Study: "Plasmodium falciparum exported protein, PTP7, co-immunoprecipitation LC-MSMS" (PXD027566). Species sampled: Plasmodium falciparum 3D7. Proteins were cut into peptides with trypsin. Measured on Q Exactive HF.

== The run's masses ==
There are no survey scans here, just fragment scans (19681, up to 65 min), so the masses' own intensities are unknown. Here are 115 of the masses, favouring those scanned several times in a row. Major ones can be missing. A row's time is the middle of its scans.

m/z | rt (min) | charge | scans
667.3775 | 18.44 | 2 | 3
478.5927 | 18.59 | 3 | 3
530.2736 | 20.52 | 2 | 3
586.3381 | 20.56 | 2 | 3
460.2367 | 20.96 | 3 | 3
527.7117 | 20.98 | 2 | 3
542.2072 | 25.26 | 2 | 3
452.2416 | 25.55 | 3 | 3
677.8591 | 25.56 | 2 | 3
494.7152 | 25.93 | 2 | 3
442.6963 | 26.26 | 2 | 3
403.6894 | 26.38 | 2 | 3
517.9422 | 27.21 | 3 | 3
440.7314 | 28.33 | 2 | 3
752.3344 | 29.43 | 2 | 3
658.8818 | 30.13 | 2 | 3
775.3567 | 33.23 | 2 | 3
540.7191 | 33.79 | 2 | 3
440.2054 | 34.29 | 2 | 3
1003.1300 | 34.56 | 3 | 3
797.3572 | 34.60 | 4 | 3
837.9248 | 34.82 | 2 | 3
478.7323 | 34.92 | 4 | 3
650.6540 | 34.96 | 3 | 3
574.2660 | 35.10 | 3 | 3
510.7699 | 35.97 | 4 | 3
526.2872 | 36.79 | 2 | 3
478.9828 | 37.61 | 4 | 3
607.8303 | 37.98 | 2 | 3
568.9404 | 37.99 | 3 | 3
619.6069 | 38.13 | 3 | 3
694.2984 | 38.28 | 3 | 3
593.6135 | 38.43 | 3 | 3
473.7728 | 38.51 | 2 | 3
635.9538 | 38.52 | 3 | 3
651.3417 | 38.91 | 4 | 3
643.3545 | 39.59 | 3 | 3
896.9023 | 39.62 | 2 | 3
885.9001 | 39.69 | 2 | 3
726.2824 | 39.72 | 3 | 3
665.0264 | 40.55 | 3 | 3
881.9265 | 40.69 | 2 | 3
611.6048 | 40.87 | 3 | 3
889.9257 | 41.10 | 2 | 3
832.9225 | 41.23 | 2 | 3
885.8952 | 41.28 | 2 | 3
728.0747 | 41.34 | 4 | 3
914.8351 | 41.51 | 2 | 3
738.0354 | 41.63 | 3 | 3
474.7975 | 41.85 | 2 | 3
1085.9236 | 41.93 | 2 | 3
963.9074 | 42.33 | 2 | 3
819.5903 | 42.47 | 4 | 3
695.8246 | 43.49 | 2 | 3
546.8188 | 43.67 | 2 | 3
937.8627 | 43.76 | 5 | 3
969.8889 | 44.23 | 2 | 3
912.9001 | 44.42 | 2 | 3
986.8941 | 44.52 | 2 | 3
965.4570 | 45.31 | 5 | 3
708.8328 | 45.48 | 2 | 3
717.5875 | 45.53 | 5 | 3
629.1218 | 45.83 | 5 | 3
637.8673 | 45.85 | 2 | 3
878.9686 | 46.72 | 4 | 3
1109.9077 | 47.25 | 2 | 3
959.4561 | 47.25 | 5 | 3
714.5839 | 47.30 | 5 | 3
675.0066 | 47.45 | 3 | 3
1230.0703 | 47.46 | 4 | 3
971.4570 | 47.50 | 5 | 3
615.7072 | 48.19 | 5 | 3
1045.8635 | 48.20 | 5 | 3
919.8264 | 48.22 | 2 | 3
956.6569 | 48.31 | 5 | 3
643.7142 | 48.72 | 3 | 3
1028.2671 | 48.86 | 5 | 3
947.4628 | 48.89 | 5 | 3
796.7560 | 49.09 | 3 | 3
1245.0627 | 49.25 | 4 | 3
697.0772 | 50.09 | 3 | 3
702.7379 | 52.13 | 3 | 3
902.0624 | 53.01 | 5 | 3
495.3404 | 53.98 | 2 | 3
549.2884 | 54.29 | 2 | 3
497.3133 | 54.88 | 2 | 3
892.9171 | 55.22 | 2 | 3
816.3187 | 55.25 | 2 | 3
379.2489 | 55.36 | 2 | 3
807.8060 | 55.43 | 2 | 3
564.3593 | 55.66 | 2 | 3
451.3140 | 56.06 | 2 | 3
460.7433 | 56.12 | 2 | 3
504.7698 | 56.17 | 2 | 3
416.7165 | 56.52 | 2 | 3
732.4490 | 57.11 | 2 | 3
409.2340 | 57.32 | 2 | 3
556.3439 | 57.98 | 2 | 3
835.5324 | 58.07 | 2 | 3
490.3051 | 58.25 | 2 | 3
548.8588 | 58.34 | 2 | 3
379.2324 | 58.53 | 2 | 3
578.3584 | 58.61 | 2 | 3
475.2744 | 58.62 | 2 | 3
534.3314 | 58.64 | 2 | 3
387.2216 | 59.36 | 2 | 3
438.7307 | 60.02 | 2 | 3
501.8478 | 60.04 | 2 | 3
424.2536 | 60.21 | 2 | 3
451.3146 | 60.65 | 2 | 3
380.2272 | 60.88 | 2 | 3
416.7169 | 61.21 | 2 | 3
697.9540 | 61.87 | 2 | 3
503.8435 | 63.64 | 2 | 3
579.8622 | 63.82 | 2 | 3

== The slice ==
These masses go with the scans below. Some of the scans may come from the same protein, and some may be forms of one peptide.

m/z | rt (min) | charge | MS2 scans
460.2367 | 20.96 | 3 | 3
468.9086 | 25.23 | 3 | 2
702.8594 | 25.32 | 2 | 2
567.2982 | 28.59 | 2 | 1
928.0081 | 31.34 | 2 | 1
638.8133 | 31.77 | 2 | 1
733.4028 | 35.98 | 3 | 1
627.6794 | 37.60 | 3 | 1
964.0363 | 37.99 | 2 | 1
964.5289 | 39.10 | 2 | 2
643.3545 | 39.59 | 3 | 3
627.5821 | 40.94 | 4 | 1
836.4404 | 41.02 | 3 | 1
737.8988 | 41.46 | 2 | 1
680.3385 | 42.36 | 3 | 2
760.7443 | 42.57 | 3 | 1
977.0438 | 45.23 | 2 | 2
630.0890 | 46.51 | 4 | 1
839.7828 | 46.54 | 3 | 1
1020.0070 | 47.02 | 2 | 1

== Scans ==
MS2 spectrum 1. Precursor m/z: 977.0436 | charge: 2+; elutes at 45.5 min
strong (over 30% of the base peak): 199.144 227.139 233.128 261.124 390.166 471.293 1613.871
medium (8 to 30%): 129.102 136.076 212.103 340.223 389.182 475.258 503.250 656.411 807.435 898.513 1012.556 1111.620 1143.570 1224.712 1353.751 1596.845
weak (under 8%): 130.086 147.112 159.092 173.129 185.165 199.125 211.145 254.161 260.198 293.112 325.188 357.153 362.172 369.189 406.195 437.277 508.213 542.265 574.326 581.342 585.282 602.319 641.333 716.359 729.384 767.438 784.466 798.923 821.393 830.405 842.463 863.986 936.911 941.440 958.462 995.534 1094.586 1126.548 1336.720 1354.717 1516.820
Peak labels: 147.112 -> y1; 260.198 -> y2; 471.293 -> y4; 656.411 -> y6; 784.466 -> y7; 898.513 -> y8; 1012.556 -> y9; 1111.620 -> y10; 1224.712 -> y11; 1353.751 -> y12; 1516.820 -> y13; 1613.871 -> y14; 807.435 -> y14^2+; 863.986 -> y15^2+; 227.139 -> b2; 340.223 -> b3; 437.277 -> b4; 729.384 -> b6; 842.463 -> b7; 1354.717 -> b12; 129.102 -> y1-H2O; 130.086 -> y1-NH3; 767.438 -> y7-NH3; 995.534 -> y9-NH3; 1094.586 -> y10-NH3; 1336.720 -> y12-NH3; 1596.845 -> y14-NH3; 798.923 -> y14-NH3^2+; 199.144 -> a2; 211.145 -> int. LP; 212.103 -> int. PN; 233.128 -> int. PY-CO; 261.124 -> int. PY; 293.112 -> int. YE; 325.188 -> int. PNI; 357.153 -> int. NNQ; 390.166 -> int. PYE; 406.195 -> int. YEI; 503.250 -> int. LPYE; 602.319 -> int. PYEIV; 716.359 -> int. PYEIVN; 136.076 -> immonium Y
Sequences that fit: {"[Delta:H(2)C(2)]-SLLPYEIVNNQGKPNIK": 0.75}
From: Endoplasmic reticulum chaperone BIP (PF3D7_0917900, Q8I2X4), if the peptide is right

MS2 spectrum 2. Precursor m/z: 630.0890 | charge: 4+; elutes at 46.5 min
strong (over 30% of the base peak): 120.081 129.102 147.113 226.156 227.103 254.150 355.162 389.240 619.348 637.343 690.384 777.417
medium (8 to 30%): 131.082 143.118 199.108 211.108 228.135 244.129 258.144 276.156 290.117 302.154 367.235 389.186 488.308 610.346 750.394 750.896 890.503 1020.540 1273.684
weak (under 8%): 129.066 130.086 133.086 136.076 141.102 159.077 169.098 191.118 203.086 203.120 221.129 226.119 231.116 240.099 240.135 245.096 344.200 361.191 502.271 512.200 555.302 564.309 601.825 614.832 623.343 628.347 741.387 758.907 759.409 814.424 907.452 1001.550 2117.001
Peak labels: 147.113 -> y1; 276.156 -> y2; 389.240 -> y3; 488.308 -> y4; 619.348 -> y5; 690.384 -> y6; 777.417 -> y7; 890.503 -> y8; 254.150 -> b2; 367.235 -> b3; 601.825 -> b10^2+; 1273.684 -> b11; 637.343 -> b11^2+; 750.394 -> b13^2+; 814.424 -> b14^2+; 129.102 -> y1-H2O; 130.086 -> y1-NH3; 258.144 -> y2-H2O; 759.409 -> y7-H2O; 741.387 -> b13-H2O^2+; 226.156 -> a2; 131.082 -> int. SA-CO; 141.102 -> int. AP-CO; 159.077 -> int. SA; 169.098 -> int. AP; 199.108 -> int. PE-CO; 203.086 -> int. AM; 203.120 -> int. MV-CO; 227.103 -> int. PE; 231.116 -> int. MV; 244.129 -> int. KD; 290.117 -> int. SAM; 302.154 -> int. AMV; 344.200 -> int. MVL; 355.162 -> int. PEQ; 389.186 -> int. SAMV; 120.081 -> immonium F; 750.896 -> b13^2+ M+1
Sequences that fit: {"[Delta:H(2)C(2)]-VQIKDKDTTFAPEQISAMVLEK": 0.80}
From: Endoplasmic reticulum chaperone BIP (PF3D7_0917900, Q8I2X4), if the peptide is right

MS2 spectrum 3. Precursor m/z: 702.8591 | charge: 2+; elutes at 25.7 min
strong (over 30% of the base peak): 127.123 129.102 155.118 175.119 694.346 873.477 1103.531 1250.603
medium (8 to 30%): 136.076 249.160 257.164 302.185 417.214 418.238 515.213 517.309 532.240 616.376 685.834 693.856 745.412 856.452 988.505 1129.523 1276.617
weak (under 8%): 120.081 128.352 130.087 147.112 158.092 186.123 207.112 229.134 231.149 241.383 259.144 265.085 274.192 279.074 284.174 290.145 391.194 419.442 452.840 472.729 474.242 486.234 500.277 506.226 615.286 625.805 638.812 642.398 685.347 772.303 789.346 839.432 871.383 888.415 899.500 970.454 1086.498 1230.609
Peak labels: 175.119 -> y1; 290.145 -> y2; 418.238 -> y3; 517.309 -> y4; 616.376 -> y5; 745.412 -> y6; 873.477 -> y7; 988.505 -> y8; 1103.531 -> y9; 1250.603 -> y10; 625.805 -> y10^2+; 155.118 -> b1; 302.185 -> b2; 417.214 -> b3; 532.240 -> b4; 789.346 -> b6; 888.415 -> b7; 1230.609 -> b10; 158.092 -> y1-NH3; 500.277 -> y4-NH3; 856.452 -> y7-NH3; 1086.498 -> y9-NH3; 284.174 -> b2-H2O; 515.213 -> b4-NH3; 871.383 -> b7-NH3; 970.454 -> b8-NH3; 127.123 -> a1; 274.192 -> a2; 693.856 -> parent-H2O^2+; 694.346 -> parent-NH3^2+; 120.081 -> immonium F
Sequences that fit: {"[Delta:H(2)C(2)]-KFDDQEVVKDR": 0.90}
From: Endoplasmic reticulum chaperone BIP (PF3D7_0917900, Q8I2X4)

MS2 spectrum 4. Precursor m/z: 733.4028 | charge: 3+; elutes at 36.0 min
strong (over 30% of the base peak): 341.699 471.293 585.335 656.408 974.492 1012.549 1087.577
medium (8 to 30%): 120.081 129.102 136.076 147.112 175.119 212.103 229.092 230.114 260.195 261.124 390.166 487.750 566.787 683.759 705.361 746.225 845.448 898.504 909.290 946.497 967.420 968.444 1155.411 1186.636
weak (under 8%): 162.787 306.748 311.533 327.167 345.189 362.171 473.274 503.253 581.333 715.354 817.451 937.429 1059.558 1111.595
Peak labels: 147.112 -> y1; 260.195 -> y2; 471.293 -> y4; 656.408 -> y6; 898.504 -> y8; 1012.549 -> y9; 585.335 -> b5; 341.699 -> b6^2+; 845.448 -> b7; 974.492 -> b8; 487.750 -> b8^2+; 1087.577 -> b9; 1186.636 -> b10; 129.102 -> y1-H2O; 817.451 -> a7; 946.497 -> a8; 212.103 -> int. PN; 229.092 -> int. NN; 261.124 -> int. PY; 390.166 -> int. PYE; 503.253 -> int. LPYE; 136.076 -> immonium Y
Sequences that fit: {"DRSLLPYEIVNNQGKPNIK": 0.99}
From: Endoplasmic reticulum chaperone BIP (PF3D7_0917900, Q8I2X4)

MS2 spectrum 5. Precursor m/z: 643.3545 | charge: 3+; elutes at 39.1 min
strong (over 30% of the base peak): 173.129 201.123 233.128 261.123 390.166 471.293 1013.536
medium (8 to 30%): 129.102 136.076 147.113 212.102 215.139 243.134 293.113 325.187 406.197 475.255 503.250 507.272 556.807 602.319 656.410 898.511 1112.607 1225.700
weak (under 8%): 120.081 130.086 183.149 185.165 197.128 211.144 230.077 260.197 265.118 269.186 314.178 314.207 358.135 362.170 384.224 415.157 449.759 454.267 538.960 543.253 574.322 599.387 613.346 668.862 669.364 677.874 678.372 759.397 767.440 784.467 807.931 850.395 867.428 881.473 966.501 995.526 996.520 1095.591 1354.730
Compared with scan 4, this peptide measures about 270.14 Da lighter. The peaks in common include that scan's y1, y2, y4, y6 and y8.
Peak labels: 147.113 -> y1; 260.197 -> y2; 471.293 -> y4; 599.387 -> y5; 656.410 -> y6; 784.467 -> y7; 898.511 -> y8; 449.759 -> y8^2+; 1013.536 -> y9; 507.272 -> y9^2+; 1112.607 -> y10; 556.807 -> y10^2+; 1225.700 -> y11; 613.346 -> y11^2+; 1354.730 -> y12; 677.874 -> y12^2+; 759.397 -> y13^2+; 807.931 -> y14^2+; 201.123 -> b2; 314.207 -> b3; 574.322 -> b5; 129.102 -> y1-H2O; 130.086 -> y1-NH3; 454.267 -> y4-NH3; 767.440 -> y7-NH3; 384.224 -> y7-NH3^2+; 996.520 -> y9-NH3; 668.862 -> y12-H2O^2+; 173.129 -> a2; 183.149 -> int. LP-CO; 211.144 -> int. LP; 212.102 -> int. PN; 215.139 -> int. EI-CO; 230.077 -> int. N[Deamidated]N; 233.128 -> int. PY-CO; 243.134 -> int. EI; 261.123 -> int. PY; 265.118 -> int. YE-CO; 293.113 -> int. YE; 325.187 -> int. PNI; 358.135 -> int. N[Deamidated]NQ; 390.166 -> int. PYE; 406.197 -> int. YEI; 415.157 -> int. N[Deamidated]NQG; 503.250 -> int. LPYE; 602.319 -> int. PYEIV; 136.076 -> immonium Y; 669.364 -> y12-H2O^2+ M+1; 678.372 -> y12^2+ M+1
Sequences that fit: {"SLLPYEIVN[Deamidated]NQGKPNIK": 0.99}
From: Endoplasmic reticulum chaperone BIP (PF3D7_0917900, Q8I2X4)

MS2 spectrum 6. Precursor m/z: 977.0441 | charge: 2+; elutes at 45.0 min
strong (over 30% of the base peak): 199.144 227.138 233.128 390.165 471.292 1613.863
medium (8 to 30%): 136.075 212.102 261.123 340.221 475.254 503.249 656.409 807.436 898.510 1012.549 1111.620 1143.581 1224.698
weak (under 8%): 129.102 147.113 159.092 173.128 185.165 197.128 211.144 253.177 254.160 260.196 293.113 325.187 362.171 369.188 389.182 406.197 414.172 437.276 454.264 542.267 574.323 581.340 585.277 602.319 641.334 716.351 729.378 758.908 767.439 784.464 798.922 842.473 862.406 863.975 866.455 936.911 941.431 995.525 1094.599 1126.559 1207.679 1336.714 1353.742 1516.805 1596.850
Against scan 5, this peptide measures about 25.03 Da heavier. Recurring here: scan 5's y1, y2, y4, y6, y7 and y8.
Peak labels: 147.113 -> y1; 260.196 -> y2; 471.292 -> y4; 656.409 -> y6; 784.464 -> y7; 898.510 -> y8; 1012.549 -> y9; 1111.620 -> y10; 1224.698 -> y11; 1353.742 -> y12; 1516.805 -> y13; 758.908 -> y13^2+; 1613.863 -> y14; 807.436 -> y14^2+; 863.975 -> y15^2+; 227.138 -> b2; 340.221 -> b3; 437.276 -> b4; 729.378 -> b6; 842.473 -> b7; 129.102 -> y1-H2O; 454.264 -> y4-NH3; 767.439 -> y7-NH3; 995.525 -> y9-NH3; 1094.599 -> y10-NH3; 1207.679 -> y11-NH3; 1596.850 -> y14-NH3; 798.922 -> y14-NH3^2+; 199.144 -> a2; 211.144 -> int. LP; 212.102 -> int. PN; 233.128 -> int. PY-CO; 261.123 -> int. PY; 293.113 -> int. YE; 325.187 -> int. PNI; 390.165 -> int. PYE; 406.197 -> int. YEI; 414.172 -> int. NNQG; 503.249 -> int. LPYE; 602.319 -> int. PYEIV; 136.075 -> immonium Y
Sequences that fit: {"[Delta:H(2)C(2)]-SLLPYEIVNNQGKPNIK": 0.75}
From: Endoplasmic reticulum chaperone BIP (PF3D7_0917900, Q8I2X4), if the peptide is right

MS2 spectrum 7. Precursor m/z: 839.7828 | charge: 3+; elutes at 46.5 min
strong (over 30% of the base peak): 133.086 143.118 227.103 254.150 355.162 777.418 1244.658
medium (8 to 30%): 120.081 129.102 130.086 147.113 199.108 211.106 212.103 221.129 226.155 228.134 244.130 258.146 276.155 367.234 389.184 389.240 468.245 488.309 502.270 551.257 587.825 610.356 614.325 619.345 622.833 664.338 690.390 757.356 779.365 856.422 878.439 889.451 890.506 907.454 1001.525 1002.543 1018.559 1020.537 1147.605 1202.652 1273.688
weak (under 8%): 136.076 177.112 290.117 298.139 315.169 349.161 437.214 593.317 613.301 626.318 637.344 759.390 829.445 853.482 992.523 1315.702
Peak labels: 147.113 -> y1; 276.155 -> y2; 389.240 -> y3; 488.309 -> y4; 619.345 -> y5; 690.390 -> y6; 777.418 -> y7; 890.506 -> y8; 1018.559 -> y9; 1147.605 -> y10; 1244.658 -> y11; 622.833 -> y11^2+; 1315.702 -> y12; 254.150 -> b2; 367.234 -> b3; 610.356 -> b5; 853.482 -> b7; 1202.652 -> b10; 1273.688 -> b11; 637.344 -> b11^2+; 129.102 -> y1-H2O; 130.086 -> y1-NH3; 258.146 -> y2-H2O; 614.325 -> y11-NH3^2+; 593.317 -> b10-NH3^2+; 226.155 -> a2; 199.108 -> int. PE-CO; 227.103 -> int. PE; 244.130 -> int. KD; 290.117 -> int. SAM; 298.139 -> int. APE; 355.162 -> int. PEQ; 389.184 -> int. SAMV; 468.245 -> int. PEQI; 626.318 -> int. PEQISA; 120.081 -> immonium F
Sequences that fit: {"[Delta:H(2)C(2)]-VQIKDKDTTFAPEQISAMVLEK": 0.85}
From: Endoplasmic reticulum chaperone BIP (PF3D7_0917900, Q8I2X4)

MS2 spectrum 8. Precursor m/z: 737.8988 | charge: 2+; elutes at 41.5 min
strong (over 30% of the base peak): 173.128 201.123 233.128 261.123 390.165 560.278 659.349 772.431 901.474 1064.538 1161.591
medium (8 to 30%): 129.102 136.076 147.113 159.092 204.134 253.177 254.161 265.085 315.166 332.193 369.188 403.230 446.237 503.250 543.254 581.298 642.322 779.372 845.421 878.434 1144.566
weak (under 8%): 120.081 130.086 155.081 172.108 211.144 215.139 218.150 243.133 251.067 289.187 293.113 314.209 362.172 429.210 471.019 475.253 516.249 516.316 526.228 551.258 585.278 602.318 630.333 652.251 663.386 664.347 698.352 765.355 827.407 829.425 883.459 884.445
Relative to scan 5, the neutral mass is about 453.26 Da lighter. Shared peaks include that scan's b2, b3 and y1. Shifted by that mass, divided by the ion's charge: that scan's y9 to 560.278 (y5 here), y10 to 659.349 (y6 here), y11 to 772.431 (y7 here), y12 to 901.474 (y8 here), y14^2+ to 581.298 (y10^2+ here).
Peak labels: 147.113 -> y1; 204.134 -> y2; 332.193 -> y3; 446.237 -> y4; 560.278 -> y5; 659.349 -> y6; 772.431 -> y7; 901.474 -> y8; 1064.538 -> y9; 1161.591 -> y10; 581.298 -> y10^2+; 201.123 -> b2; 314.209 -> b3; 129.102 -> y1-H2O; 130.086 -> y1-NH3; 315.166 -> y3-NH3; 429.210 -> y4-NH3; 543.254 -> y5-NH3; 642.322 -> y6-NH3; 883.459 -> y8-H2O; 884.445 -> y8-NH3; 1144.566 -> y10-NH3; 173.128 -> a2; 211.144 -> int. LP; 215.139 -> int. EI-CO; 233.128 -> int. PY-CO; 243.133 -> int. EI; 261.123 -> int. PY; 293.113 -> int. YE; 390.165 -> int. PYE; 503.250 -> int. LPYE; 602.318 -> int. PYEIV; 136.076 -> immonium Y
Sequences that fit: {"SLLPYEIVNNQGK": 0.99}
From: Endoplasmic reticulum chaperone BIP (PF3D7_0917900, Q8I2X4)

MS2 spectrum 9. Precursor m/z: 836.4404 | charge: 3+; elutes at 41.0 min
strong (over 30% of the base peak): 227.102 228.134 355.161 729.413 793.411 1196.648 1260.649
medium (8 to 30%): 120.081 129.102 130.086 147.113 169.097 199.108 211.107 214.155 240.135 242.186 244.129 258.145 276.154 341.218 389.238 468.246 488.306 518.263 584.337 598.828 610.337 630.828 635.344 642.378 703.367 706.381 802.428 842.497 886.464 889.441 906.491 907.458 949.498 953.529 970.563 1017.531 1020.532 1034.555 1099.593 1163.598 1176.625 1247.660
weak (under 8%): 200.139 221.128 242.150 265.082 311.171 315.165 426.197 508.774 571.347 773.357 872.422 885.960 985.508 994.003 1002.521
Relative to scan 7, this peptide measures about 10.03 Da lighter. Shared peaks include that scan's y1, y2, y3 and y4.
Peak labels: 147.113 -> y1; 276.154 -> y2; 389.238 -> y3; 488.306 -> y4; 635.344 -> y5; 706.381 -> y6; 793.411 -> y7; 906.491 -> y8; 1034.555 -> y9; 1163.598 -> y10; 1260.649 -> y11; 630.828 -> y11^2+; 228.134 -> b2; 341.218 -> b3; 584.337 -> b5; 1176.625 -> b10; 1247.660 -> b11; 129.102 -> y1-H2O; 130.086 -> y1-NH3; 258.145 -> y2-H2O; 571.347 -> y5-CH4SO; 642.378 -> y6-CH4SO; 729.413 -> y7-CH4SO; 842.497 -> y8-CH4SO; 1017.531 -> y9-NH3; 508.774 -> y9-H2O^2+; 1099.593 -> y10-CH4SO; 1196.648 -> y11-CH4SO; 598.828 -> y11-CH4SO^2+; 889.441 -> y16-H2O^2+; 211.107 -> b2-NH3; 200.139 -> a2; 169.097 -> int. AP; 199.108 -> int. PE-CO; 214.155 -> int. QI-CO; 227.102 -> int. PE; 242.150 -> int. QI; 242.186 -> int. IK; 244.129 -> int. KD; 355.161 -> int. PEQ; 426.197 -> int. APEQ; 468.246 -> int. PEQI; 120.081 -> immonium F
Sequences that fit: {"VQIKDKDTTFAPEQISAM[Oxidation]VLEK": 0.99}
From: Endoplasmic reticulum chaperone BIP (PF3D7_0917900, Q8I2X4)

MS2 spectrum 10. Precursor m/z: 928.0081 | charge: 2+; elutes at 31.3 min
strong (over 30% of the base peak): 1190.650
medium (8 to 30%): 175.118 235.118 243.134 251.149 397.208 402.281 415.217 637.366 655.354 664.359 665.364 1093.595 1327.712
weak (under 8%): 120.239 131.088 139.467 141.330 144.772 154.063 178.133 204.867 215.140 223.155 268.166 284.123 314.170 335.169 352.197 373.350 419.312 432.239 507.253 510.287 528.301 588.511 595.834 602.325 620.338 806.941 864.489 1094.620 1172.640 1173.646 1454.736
Peak labels: 175.118 -> y1; 402.281 -> y3; 864.489 -> y7; 1093.595 -> y9; 1190.650 -> y10; 595.834 -> y10^2+; 1327.712 -> y11; 664.359 -> y11^2+; 806.941 -> y14^2+; 243.134 -> b2; 314.170 -> b3; 415.217 -> b4; 528.301 -> b5; 665.364 -> b6; 1172.640 -> y10-H2O; 655.354 -> y11-H2O^2+; 397.208 -> b4-H2O; 510.287 -> b5-H2O; 215.140 -> a2; 637.366 -> a6; 223.155 -> int. LH-CO; 235.118 -> int. HP; 251.149 -> int. LH; 352.197 -> int. TLH; 1173.646 -> y10-H2O M+1
Sequences that fit: {"LEATLHPTQTVFDVKR": 0.99}
From: Endoplasmic reticulum chaperone BIP (PF3D7_0917900, Q8I2X4)

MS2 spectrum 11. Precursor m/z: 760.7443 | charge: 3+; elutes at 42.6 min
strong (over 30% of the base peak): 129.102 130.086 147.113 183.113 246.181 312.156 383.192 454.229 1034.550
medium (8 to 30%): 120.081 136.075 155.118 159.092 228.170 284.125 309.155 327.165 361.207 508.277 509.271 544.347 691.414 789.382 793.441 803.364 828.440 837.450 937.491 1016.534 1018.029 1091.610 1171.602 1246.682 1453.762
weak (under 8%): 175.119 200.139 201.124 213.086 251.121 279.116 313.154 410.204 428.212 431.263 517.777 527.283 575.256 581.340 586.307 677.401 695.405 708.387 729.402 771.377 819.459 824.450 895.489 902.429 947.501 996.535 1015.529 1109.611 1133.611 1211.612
Peak labels: 147.113 -> y1; 246.181 -> y2; 361.207 -> y3; 508.277 -> y4; 708.387 -> y6; 937.491 -> y8; 1034.550 -> y9; 517.777 -> y9^2+; 1171.602 -> y10; 586.307 -> y10^2+; 183.113 -> b2; 312.156 -> b3; 383.192 -> b4; 454.229 -> b5; 695.405 -> b7; 824.450 -> b8; 895.489 -> b9; 996.535 -> b10; 1109.611 -> b11; 1246.682 -> b12; 837.450 -> b16^2+; 1018.029 -> b19^2+; 129.102 -> y1-H2O; 130.086 -> y1-NH3; 228.170 -> y2-H2O; 1016.534 -> y9-H2O; 509.271 -> y9-NH3^2+; 677.401 -> b7-H2O; 1091.610 -> b11-H2O; 828.440 -> b16-H2O^2+; 155.118 -> a2; 200.139 -> int. AK; 201.124 -> int. TV; 309.155 -> int. PTQ-H2O; 327.165 -> int. PTQ; 428.212 -> int. PTQT; 527.283 -> int. PTQTV; 120.081 -> immonium F
Sequences that fit: {"[Delta:H(2)C(2)]-VGEAAKLEATLHPTQTVFDVK": 0.90}
From: Endoplasmic reticulum chaperone BIP (PF3D7_0917900, Q8I2X4)

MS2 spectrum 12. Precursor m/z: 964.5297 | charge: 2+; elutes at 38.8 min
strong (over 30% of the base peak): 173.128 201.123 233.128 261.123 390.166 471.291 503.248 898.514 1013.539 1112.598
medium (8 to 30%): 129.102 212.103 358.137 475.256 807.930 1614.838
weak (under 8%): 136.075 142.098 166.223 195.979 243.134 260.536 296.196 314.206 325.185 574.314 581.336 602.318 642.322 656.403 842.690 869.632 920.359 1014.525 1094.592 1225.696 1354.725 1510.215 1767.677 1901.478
Same neutral mass as scan 5, at another charge and at about the same time. Shared peaks include scan 5's y4, y6, y8, y9, y10, y11, y12 and y14^2+.
Peak labels: 471.291 -> y4; 656.403 -> y6; 898.514 -> y8; 1013.539 -> y9; 1112.598 -> y10; 1225.696 -> y11; 1354.725 -> y12; 1614.838 -> y14; 807.930 -> y14^2+; 201.123 -> b2; 314.206 -> b3; 574.314 -> b5; 129.102 -> y1-H2O; 296.196 -> b3-H2O; 173.128 -> a2; 212.103 -> int. PN; 233.128 -> int. PY-CO; 243.134 -> int. EI; 261.123 -> int. PY; 325.185 -> int. PNI; 358.137 -> int. N[Deamidated]NQ; 390.166 -> int. PYE; 503.248 -> int. LPYE; 602.318 -> int. PYEIV; 136.075 -> immonium Y
Sequences that fit: {"SLLPYEIVN[Deamidated]NQGKPNIK": 0.98}
From: Endoplasmic reticulum chaperone BIP (PF3D7_0917900, Q8I2X4)

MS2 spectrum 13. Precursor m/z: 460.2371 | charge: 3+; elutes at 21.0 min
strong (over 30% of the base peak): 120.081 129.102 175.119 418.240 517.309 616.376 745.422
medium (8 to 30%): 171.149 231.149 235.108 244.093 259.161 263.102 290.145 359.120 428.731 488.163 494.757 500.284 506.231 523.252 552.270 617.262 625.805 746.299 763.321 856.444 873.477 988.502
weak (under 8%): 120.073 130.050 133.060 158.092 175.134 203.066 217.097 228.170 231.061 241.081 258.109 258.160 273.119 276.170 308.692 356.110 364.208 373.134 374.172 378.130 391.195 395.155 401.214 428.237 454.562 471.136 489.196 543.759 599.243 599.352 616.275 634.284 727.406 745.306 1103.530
Compared with scan 3, the neutral mass is about 26.01 Da lighter. Recurring here: that scan's y3, y4, y5, y6, y7, y8, y9 and y10^2+. Shifted by that mass: scan 3's b2 to 276.170, b3 to 391.195, b4 to 506.231, b6 to 763.321.
Peak labels: 175.119 -> y1; 290.145 -> y2; 418.240 -> y3; 517.309 -> y4; 259.161 -> y4^2+; 616.376 -> y5; 308.692 -> y5^2+; 745.422 -> y6; 873.477 -> y7; 988.502 -> y8; 494.757 -> y8^2+; 1103.530 -> y9; 552.270 -> y9^2+; 625.805 -> y10^2+; 276.170 -> b2; 391.195 -> b3; 506.231 -> b4; 634.284 -> b5; 763.321 -> b6; 158.092 -> y1-NH3; 273.119 -> y2-NH3; 401.214 -> y3-NH3; 500.284 -> y4-NH3; 599.352 -> y5-NH3; 727.406 -> y6-H2O; 364.208 -> y6-H2O^2+; 856.444 -> y7-NH3; 428.237 -> y7-H2O^2+; 428.731 -> y7-NH3^2+; 543.759 -> y9-NH3^2+; 258.160 -> b2-H2O; 374.172 -> b3-NH3; 489.196 -> b4-NH3; 616.275 -> b5-H2O; 617.262 -> b5-NH3; 745.306 -> b6-H2O; 746.299 -> b6-NH3; 454.562 -> parent-NH3^3+; 203.066 -> int. DD-CO; 228.170 -> int. VK; 231.061 -> int. DD; 235.108 -> int. FD-CO; 244.093 -> int. DQ; 258.109 -> int. QE; 263.102 -> int. FD; 359.120 -> int. DDQ; 373.134 -> int. DQE; 378.130 -> int. FDD; 488.163 -> int. DDQE; 120.081 -> immonium F
Sequences that fit: {"KFDDQEVVKDR": 0.99}
From: Endoplasmic reticulum chaperone BIP (PF3D7_0917900, Q8I2X4)

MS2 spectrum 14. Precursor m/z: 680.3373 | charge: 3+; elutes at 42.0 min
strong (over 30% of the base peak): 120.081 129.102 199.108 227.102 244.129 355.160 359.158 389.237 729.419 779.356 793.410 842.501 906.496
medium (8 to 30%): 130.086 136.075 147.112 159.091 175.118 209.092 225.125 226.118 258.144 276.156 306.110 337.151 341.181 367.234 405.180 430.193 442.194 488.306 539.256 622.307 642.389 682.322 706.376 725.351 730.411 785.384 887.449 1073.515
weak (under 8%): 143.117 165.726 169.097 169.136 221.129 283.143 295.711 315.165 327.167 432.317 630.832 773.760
Relative to scan 9, this peptide measures about 468.31 Da lighter. Shared peaks include scan 9's y1, y2, y3, y4, y6, y7, y8 and y11^2+. Shifted by that mass: that scan's b11 to 779.356 (b7 here).
Peak labels: 147.112 -> y1; 276.156 -> y2; 389.237 -> y3; 488.306 -> y4; 706.376 -> y6; 793.410 -> y7; 906.496 -> y8; 630.832 -> y11^2+; 244.129 -> b2; 359.158 -> b3; 779.356 -> b7; 129.102 -> y1-H2O; 130.086 -> y1-NH3; 258.144 -> y2-H2O; 842.501 -> y8-CH4SO; 622.307 -> y11-NH3^2+; 226.118 -> b2-H2O; 227.102 -> b2-NH3; 442.194 -> b4-H2O; 430.193 -> b8-NH3^2+; 169.097 -> int. AP; 306.110 -> int. SAM[Oxidation]; 337.151 -> int. PEQ-H2O; 355.160 -> int. PEQ; 405.180 -> int. SAM[Oxidation]V; 120.081 -> immonium F
Sequences that fit: {"DKDTTFAPEQISAM[Oxidation]VLEK": 0.99}
From: Endoplasmic reticulum chaperone BIP (PF3D7_0917900, Q8I2X4)

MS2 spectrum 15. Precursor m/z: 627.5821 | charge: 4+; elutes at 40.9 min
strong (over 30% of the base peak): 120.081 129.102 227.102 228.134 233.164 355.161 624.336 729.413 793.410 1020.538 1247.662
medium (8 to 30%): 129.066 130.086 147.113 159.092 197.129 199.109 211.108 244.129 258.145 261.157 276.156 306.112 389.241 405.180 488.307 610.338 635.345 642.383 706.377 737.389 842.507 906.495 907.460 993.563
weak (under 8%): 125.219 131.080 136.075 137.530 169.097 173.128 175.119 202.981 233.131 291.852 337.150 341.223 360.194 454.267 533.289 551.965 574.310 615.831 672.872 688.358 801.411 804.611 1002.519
Same neutral mass as scan 9, in a different charge state and at about the same time. The peaks in common include that scan's y1, y2, y3, y4, y5, y6, y7 and y8.
Peak labels: 147.113 -> y1; 276.156 -> y2; 389.241 -> y3; 488.307 -> y4; 635.345 -> y5; 706.377 -> y6; 793.410 -> y7; 906.495 -> y8; 228.134 -> b2; 341.223 -> b3; 1247.662 -> b11; 624.336 -> b11^2+; 672.872 -> b12^2+; 737.389 -> b13^2+; 801.411 -> b14^2+; 129.102 -> y1-H2O; 130.086 -> y1-NH3; 258.145 -> y2-H2O; 642.383 -> y6-CH4SO; 688.358 -> y6-H2O; 729.413 -> y7-CH4SO; 211.108 -> b2-NH3; 615.831 -> b11-NH3^2+; 169.097 -> int. AP; 199.109 -> int. PE-CO; 227.102 -> int. PE; 244.129 -> int. KD; 306.112 -> int. SAM[Oxidation]; 337.150 -> int. PEQ-H2O; 355.161 -> int. PEQ; 360.194 -> int. M[Oxidation]VL; 405.180 -> int. SAM[Oxidation]V; 120.081 -> immonium F
Sequences that fit: {"VQIKDKDTTFAPEQISAM[Oxidation]VLEK": 0.99}
From: Endoplasmic reticulum chaperone BIP (PF3D7_0917900, Q8I2X4)

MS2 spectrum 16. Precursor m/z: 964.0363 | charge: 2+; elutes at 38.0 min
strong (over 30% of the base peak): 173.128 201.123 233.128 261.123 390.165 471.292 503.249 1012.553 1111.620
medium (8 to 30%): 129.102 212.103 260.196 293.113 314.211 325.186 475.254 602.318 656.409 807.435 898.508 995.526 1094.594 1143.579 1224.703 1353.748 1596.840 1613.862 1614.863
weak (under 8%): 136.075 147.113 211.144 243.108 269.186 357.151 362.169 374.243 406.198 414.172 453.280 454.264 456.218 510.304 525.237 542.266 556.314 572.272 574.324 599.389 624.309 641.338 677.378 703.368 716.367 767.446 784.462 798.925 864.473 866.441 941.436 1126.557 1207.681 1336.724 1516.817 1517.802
Compared with scan 5, this peptide measures about 0.98 Da lighter. The peaks in common include that scan's b5, y1, y2, y4, y5, y6, y7 and y8. Shifted by that mass, divided by the ion's charge: that scan's y9 to 1012.553, y10 to 1111.620, y10^2+ to 556.314, y11 to 1224.703, y12 to 1353.748.
Peak labels: 147.113 -> y1; 260.196 -> y2; 374.243 -> y3; 471.292 -> y4; 599.389 -> y5; 656.409 -> y6; 784.462 -> y7; 898.508 -> y8; 1012.553 -> y9; 1111.620 -> y10; 556.314 -> y10^2+; 1224.703 -> y11; 1353.748 -> y12; 677.378 -> y12^2+; 1516.817 -> y13; 1613.862 -> y14; 807.435 -> y14^2+; 201.123 -> b2; 314.211 -> b3; 574.324 -> b5; 703.368 -> b6; 129.102 -> y1-H2O; 453.280 -> y4-H2O; 454.264 -> y4-NH3; 767.446 -> y7-NH3; 995.526 -> y9-NH3; 1094.594 -> y10-NH3; 1207.681 -> y11-NH3; 1336.724 -> y12-NH3; 1596.840 -> y14-NH3; 798.925 -> y14-NH3^2+; 173.128 -> a2; 211.144 -> int. LP; 212.103 -> int. PN; 233.128 -> int. PY-CO; 243.108 -> int. NQ; 261.123 -> int. PY; 293.113 -> int. YE; 325.186 -> int. PNI; 357.151 -> int. NNQ; 390.165 -> int. PYE; 406.198 -> int. YEI; 414.172 -> int. NNQG; 456.218 -> int. VNNQ; 503.249 -> int. LPYE; 602.318 -> int. PYEIV; 136.075 -> immonium Y; 1614.863 -> y14 M+1
Sequences that fit: {"SLLPYEIVNNQGKPNIK": 0.99}
From: Endoplasmic reticulum chaperone BIP (PF3D7_0917900, Q8I2X4)

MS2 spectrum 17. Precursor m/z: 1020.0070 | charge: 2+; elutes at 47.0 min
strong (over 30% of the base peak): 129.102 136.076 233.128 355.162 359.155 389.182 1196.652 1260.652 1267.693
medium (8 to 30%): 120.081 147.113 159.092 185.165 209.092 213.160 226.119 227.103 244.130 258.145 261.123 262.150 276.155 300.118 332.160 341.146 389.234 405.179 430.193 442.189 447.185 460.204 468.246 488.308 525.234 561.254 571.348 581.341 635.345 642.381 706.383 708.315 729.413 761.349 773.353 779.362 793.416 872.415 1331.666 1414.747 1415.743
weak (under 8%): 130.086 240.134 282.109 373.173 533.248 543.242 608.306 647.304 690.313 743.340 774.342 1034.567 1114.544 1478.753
Same neutral mass as scan 14, in a different charge state, but 5 min later. Shared peaks include scan 14's b3, b7, y1, y2, y3, y4, y6 and y7.
Peak labels: 147.113 -> y1; 276.155 -> y2; 389.234 -> y3; 488.308 -> y4; 635.345 -> y5; 706.383 -> y6; 793.416 -> y7; 1034.567 -> y9; 1260.652 -> y11; 1478.753 -> y13; 244.130 -> b2; 359.155 -> b3; 460.204 -> b4; 561.254 -> b5; 708.315 -> b6; 779.362 -> b7; 129.102 -> y1-H2O; 130.086 -> y1-NH3; 258.145 -> y2-H2O; 571.348 -> y5-CH4SO; 642.381 -> y6-CH4SO; 729.413 -> y7-CH4SO; 1196.652 -> y11-CH4SO; 1267.693 -> y12-CH4SO; 226.119 -> b2-H2O; 227.103 -> b2-NH3; 341.146 -> b3-H2O; 442.189 -> b4-H2O; 543.242 -> b5-H2O; 690.313 -> b6-H2O; 761.349 -> b7-H2O; 185.165 -> int. VL-CO; 213.160 -> int. VL; 355.162 -> int. PEQ; 405.179 -> int. SAM[Oxidation]V; 468.246 -> int. PEQI; 120.081 -> immonium F
Sequences that fit: {"DKDTTFAPEQISAM[Oxidation]VLEK": 0.99}
From: Endoplasmic reticulum chaperone BIP (PF3D7_0917900, Q8I2X4)

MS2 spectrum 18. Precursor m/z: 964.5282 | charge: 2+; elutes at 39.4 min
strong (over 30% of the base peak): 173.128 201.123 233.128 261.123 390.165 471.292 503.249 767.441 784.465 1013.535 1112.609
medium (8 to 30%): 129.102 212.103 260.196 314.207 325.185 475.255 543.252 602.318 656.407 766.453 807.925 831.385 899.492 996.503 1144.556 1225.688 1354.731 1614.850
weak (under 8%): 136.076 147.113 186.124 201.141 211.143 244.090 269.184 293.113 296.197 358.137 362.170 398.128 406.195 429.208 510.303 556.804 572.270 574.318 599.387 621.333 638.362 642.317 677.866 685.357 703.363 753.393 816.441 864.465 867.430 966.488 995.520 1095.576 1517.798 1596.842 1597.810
The same neutral mass as scan 5, at another charge and at about the same time. A modification may sit on another residue here, which would move the fragments between the two sites. Shared peaks include that scan's y7, y9, y10, y10^2+, y11, y12, y12^2+ and y14^2+.
Peak labels: 147.113 -> y1; 260.196 -> y2; 471.292 -> y4; 599.387 -> y5; 656.407 -> y6; 784.465 -> y7; 899.492 -> y8; 1013.535 -> y9; 1112.609 -> y10; 556.804 -> y10^2+; 1225.688 -> y11; 1354.731 -> y12; 677.866 -> y12^2+; 1517.798 -> y13; 1614.850 -> y14; 807.925 -> y14^2+; 864.465 -> y15^2+; 201.123 -> b2; 314.207 -> b3; 574.318 -> b5; 703.363 -> b6; 816.441 -> b7; 129.102 -> y1-H2O; 767.441 -> y7-NH3; 996.503 -> y9-NH3; 1095.576 -> y10-NH3; 1596.842 -> y14-H2O; 1597.810 -> y14-NH3; 296.197 -> b3-H2O; 685.357 -> b6-H2O; 173.128 -> a2; 186.124 -> int. GK; 211.143 -> int. LP; 212.103 -> int. PN; 233.128 -> int. PY-CO; 244.090 -> int. N[Deamidated]Q; 261.123 -> int. PY; 293.113 -> int. YE; 325.185 -> int. PNI; 358.137 -> int. NN[Deamidated]Q; 390.165 -> int. PYE; 406.195 -> int. YEI; 429.208 -> int. N[Deamidated]QGK; 503.249 -> int. LPYE; 602.318 -> int. PYEIV; 136.076 -> immonium Y
Sequences that fit: {"SLLPYEIVNN[Deamidated]QGKPNIK": 0.99}
From: Endoplasmic reticulum chaperone BIP (PF3D7_0917900, Q8I2X4)

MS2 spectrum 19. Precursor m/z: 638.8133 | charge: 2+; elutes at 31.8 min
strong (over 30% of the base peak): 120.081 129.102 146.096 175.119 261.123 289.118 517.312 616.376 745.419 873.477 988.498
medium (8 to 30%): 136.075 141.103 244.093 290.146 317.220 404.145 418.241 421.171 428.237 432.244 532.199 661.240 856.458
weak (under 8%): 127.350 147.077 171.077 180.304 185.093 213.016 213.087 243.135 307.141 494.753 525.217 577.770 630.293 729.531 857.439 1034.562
Compared with scan 3, this peptide measures about 128.09 Da lighter. The peaks in common include scan 3's y1, y2, y3, y4, y5, y6, y7 and y8. Moved by the same mass: that scan's b3 to 289.118 (b2 here), b4 to 404.145 (b3 here), b6 to 661.240 (b5 here).
Peak labels: 175.119 -> y1; 290.146 -> y2; 418.241 -> y3; 517.312 -> y4; 616.376 -> y5; 745.419 -> y6; 873.477 -> y7; 988.498 -> y8; 494.753 -> y8^2+; 289.118 -> b2; 404.145 -> b3; 532.199 -> b4; 661.240 -> b5; 856.458 -> y7-NH3; 428.237 -> y7-H2O^2+; 146.096 -> a1; 261.123 -> a2; 630.293 -> parent-NH3^2+; 244.093 -> int. DQ; 120.081 -> immonium F
Sequences that fit: {"[Delta:H(2)C(2)]-FDDQEVVKDR": 0.90}
From: Endoplasmic reticulum chaperone BIP (PF3D7_0917900, Q8I2X4)

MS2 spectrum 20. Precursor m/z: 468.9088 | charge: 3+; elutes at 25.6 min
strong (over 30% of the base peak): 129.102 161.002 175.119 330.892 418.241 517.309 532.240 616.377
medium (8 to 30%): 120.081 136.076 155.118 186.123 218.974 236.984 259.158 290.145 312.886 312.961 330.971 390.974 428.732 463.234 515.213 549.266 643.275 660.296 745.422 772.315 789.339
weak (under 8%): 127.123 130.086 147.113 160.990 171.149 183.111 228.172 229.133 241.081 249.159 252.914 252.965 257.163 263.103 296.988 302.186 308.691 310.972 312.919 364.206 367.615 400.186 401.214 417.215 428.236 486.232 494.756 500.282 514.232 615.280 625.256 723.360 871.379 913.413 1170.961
The same neutral mass as scan 3, at another charge and at about the same time. The peaks in common include scan 3's b4, b6, y1, y2, y3, y4, y5 and y6.
Peak labels: 175.119 -> y1; 290.145 -> y2; 418.241 -> y3; 517.309 -> y4; 259.158 -> y4^2+; 616.377 -> y5; 308.691 -> y5^2+; 745.422 -> y6; 494.756 -> y8^2+; 155.118 -> b1; 302.186 -> b2; 417.215 -> b3; 532.240 -> b4; 660.296 -> b5; 789.339 -> b6; 401.214 -> y3-NH3; 500.282 -> y4-NH3; 364.206 -> y6-H2O^2+; 428.236 -> y7-H2O^2+; 428.732 -> y7-NH3^2+; 400.186 -> b3-NH3; 514.232 -> b4-H2O; 515.213 -> b4-NH3; 643.275 -> b5-NH3; 772.315 -> b6-NH3; 871.379 -> b7-NH3; 127.123 -> a1; 463.234 -> parent-NH3^3+; 228.172 -> int. VK; 263.103 -> int. FD; 120.081 -> immonium F
Sequences that fit: {"[Delta:H(2)C(2)]-KFDDQEVVKDR": 0.90}
From: Endoplasmic reticulum chaperone BIP (PF3D7_0917900, Q8I2X4)

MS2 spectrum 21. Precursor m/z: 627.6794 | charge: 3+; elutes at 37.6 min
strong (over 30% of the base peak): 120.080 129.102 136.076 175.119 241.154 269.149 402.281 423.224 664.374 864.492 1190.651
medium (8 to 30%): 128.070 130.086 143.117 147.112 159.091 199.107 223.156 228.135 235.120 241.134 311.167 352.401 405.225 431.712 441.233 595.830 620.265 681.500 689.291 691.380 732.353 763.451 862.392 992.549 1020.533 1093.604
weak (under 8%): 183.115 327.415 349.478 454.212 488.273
Compared with scan 10, the neutral mass is about 26.01 Da heavier. Shared peaks include that scan's y1, y3, y7, y9, y10 and y10^2+. Shifted by that mass: scan 10's b2 to 269.149, b4 to 441.233, b6 to 691.380.
Peak labels: 175.119 -> y1; 402.281 -> y3; 664.374 -> y5; 763.451 -> y6; 864.492 -> y7; 992.549 -> y8; 1093.604 -> y9; 1190.651 -> y10; 595.830 -> y10^2+; 269.149 -> b2; 441.233 -> b4; 691.380 -> b6; 423.224 -> b4-H2O; 241.154 -> a2; 199.107 -> int. PT; 235.120 -> int. HP; 120.080 -> immonium F
Sequences that fit: {"[Delta:H(2)C(2)]-LEATLHPTQTVFDVKR": 0.90}
From: Endoplasmic reticulum chaperone BIP (PF3D7_0917900, Q8I2X4)

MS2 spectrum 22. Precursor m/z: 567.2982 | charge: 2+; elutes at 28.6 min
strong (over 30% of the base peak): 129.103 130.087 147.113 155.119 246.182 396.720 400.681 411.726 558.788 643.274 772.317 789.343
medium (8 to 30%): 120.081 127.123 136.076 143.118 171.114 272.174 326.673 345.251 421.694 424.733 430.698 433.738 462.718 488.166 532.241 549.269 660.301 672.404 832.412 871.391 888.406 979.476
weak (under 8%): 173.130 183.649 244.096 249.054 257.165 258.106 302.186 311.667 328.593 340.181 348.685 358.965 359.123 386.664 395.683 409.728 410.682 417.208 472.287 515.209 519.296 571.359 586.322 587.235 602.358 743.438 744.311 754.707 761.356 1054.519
Against scan 3, this peptide measures about 271.12 Da lighter. Shared peaks include scan 3's b1, b2, b4, b6 and b7. Shifted by that mass: scan 3's y3 to 147.113 (y1 here), y4 to 246.182 (y2 here), y5 to 345.251 (y3 here), y7 to 602.358 (y5 here), y9 to 832.412 (y7 here).
Peak labels: 147.113 -> y1; 246.182 -> y2; 345.251 -> y3; 602.358 -> y5; 832.412 -> y7; 979.476 -> y8; 155.119 -> b1; 302.186 -> b2; 532.241 -> b4; 660.301 -> b5; 789.343 -> b6; 888.406 -> b7; 129.103 -> y1-H2O; 130.087 -> y1-NH3; 515.209 -> b4-NH3; 643.274 -> b5-NH3; 772.317 -> b6-NH3; 386.664 -> b6-NH3^2+; 871.391 -> b7-NH3; 127.123 -> a1; 558.788 -> parent-NH3^2+; 359.123 -> int. DDQ; 488.166 -> int. DDQE; 120.081 -> immonium F
Sequences that fit: {"[Delta:H(2)C(2)]-KFDDQEVVK": 0.90}
From: Endoplasmic reticulum chaperone BIP (PF3D7_0917900, Q8I2X4)

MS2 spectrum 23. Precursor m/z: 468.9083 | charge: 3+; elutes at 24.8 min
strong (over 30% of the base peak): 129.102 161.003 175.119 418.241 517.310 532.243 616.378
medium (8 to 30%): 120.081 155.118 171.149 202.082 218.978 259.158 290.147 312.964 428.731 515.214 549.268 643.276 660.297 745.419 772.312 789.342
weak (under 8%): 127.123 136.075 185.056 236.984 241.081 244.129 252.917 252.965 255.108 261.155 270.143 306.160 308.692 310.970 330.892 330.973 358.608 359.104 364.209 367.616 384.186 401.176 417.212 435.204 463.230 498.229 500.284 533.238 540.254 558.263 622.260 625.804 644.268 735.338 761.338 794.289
Same neutral mass as scan 3, at another charge. The peaks in common include that scan's b6, y1, y2, y3, y4, y5, y6 and y10^2+.
Peak labels: 175.119 -> y1; 290.147 -> y2; 418.241 -> y3; 517.310 -> y4; 259.158 -> y4^2+; 616.378 -> y5; 308.692 -> y5^2+; 745.419 -> y6; 625.804 -> y10^2+; 155.118 -> b1; 417.212 -> b3; 532.243 -> b4; 660.297 -> b5; 789.342 -> b6; 500.284 -> y4-NH3; 364.209 -> y6-H2O^2+; 428.731 -> y7-NH3^2+; 515.214 -> b4-NH3; 643.276 -> b5-NH3; 772.312 -> b6-NH3; 127.123 -> a1; 463.230 -> parent-NH3^3+; 244.129 -> int. KD; 120.081 -> immonium F
Sequences that fit: {"[Delta:H(2)C(2)]-KFDDQEVVKDR": 0.90}
From: Endoplasmic reticulum chaperone BIP (PF3D7_0917900, Q8I2X4)

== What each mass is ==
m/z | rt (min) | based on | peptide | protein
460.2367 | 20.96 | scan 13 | KFDDQEVVKDR | Endoplasmic reticulum chaperone BIP (Q8I2X4)
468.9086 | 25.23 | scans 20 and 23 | [Delta:H(2)C(2)]-KFDDQEVVKDR | Endoplasmic reticulum chaperone BIP (Q8I2X4)
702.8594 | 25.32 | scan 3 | [Delta:H(2)C(2)]-KFDDQEVVKDR | Endoplasmic reticulum chaperone BIP (Q8I2X4)
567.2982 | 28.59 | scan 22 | [Delta:H(2)C(2)]-KFDDQEVVK | Endoplasmic reticulum chaperone BIP (Q8I2X4)
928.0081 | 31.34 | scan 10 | LEATLHPTQTVFDVKR | Endoplasmic reticulum chaperone BIP (Q8I2X4)
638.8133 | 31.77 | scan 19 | [Delta:H(2)C(2)]-FDDQEVVKDR | Endoplasmic reticulum chaperone BIP (Q8I2X4)
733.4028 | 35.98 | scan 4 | DRSLLPYEIVNNQGKPNIK | Endoplasmic reticulum chaperone BIP (Q8I2X4)
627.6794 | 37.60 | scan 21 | [Delta:H(2)C(2)]-LEATLHPTQTVFDVKR | Endoplasmic reticulum chaperone BIP (Q8I2X4)
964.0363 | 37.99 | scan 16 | SLLPYEIVNNQGKPNIK | Endoplasmic reticulum chaperone BIP (Q8I2X4)
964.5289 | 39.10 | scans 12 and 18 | SLLPYEIVNN[Deamidated]QGKPNIK | Endoplasmic reticulum chaperone BIP (Q8I2X4)
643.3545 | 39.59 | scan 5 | SLLPYEIVN[Deamidated]NQGKPNIK | Endoplasmic reticulum chaperone BIP (Q8I2X4)
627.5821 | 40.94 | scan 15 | VQIKDKDTTFAPEQISAM[Oxidation]VLEK | Endoplasmic reticulum chaperone BIP (Q8I2X4)
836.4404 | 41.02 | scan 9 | VQIKDKDTTFAPEQISAM[Oxidation]VLEK | Endoplasmic reticulum chaperone BIP (Q8I2X4)
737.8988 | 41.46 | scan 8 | SLLPYEIVNNQGK | Endoplasmic reticulum chaperone BIP (Q8I2X4)
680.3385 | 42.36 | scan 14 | DKDTTFAPEQISAM[Oxidation]VLEK | Endoplasmic reticulum chaperone BIP (Q8I2X4)
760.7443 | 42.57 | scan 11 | [Delta:H(2)C(2)]-VGEAAKLEATLHPTQTVFDVK | Endoplasmic reticulum chaperone BIP (Q8I2X4)
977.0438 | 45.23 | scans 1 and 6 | [Delta:H(2)C(2)]-SLLPYEIVNNQGKPNIK (uncertain) | Endoplasmic reticulum chaperone BIP (Q8I2X4), if the peptide is right
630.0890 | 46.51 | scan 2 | [Delta:H(2)C(2)]-VQIKDKDTTFAPEQISAMVLEK (uncertain) | Endoplasmic reticulum chaperone BIP (Q8I2X4), if the peptide is right
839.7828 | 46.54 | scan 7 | [Delta:H(2)C(2)]-VQIKDKDTTFAPEQISAMVLEK | Endoplasmic reticulum chaperone BIP (Q8I2X4)
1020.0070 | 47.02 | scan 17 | DKDTTFAPEQISAM[Oxidation]VLEK | Endoplasmic reticulum chaperone BIP (Q8I2X4)

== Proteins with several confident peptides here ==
- Scans 3, 4, 5, 7, 8, 9, 10, 11, 12, 13, 14, 15, 16, 17, 18, 19, 20, 21, 22 and 23: 10 peptides of Endoplasmic reticulum chaperone BIP (PF3D7_0917900, Q8I2X4). These scans cover residues 75-96 and 101-150 of its 652 residues. Scans 1, 2 and 6 may belong here too.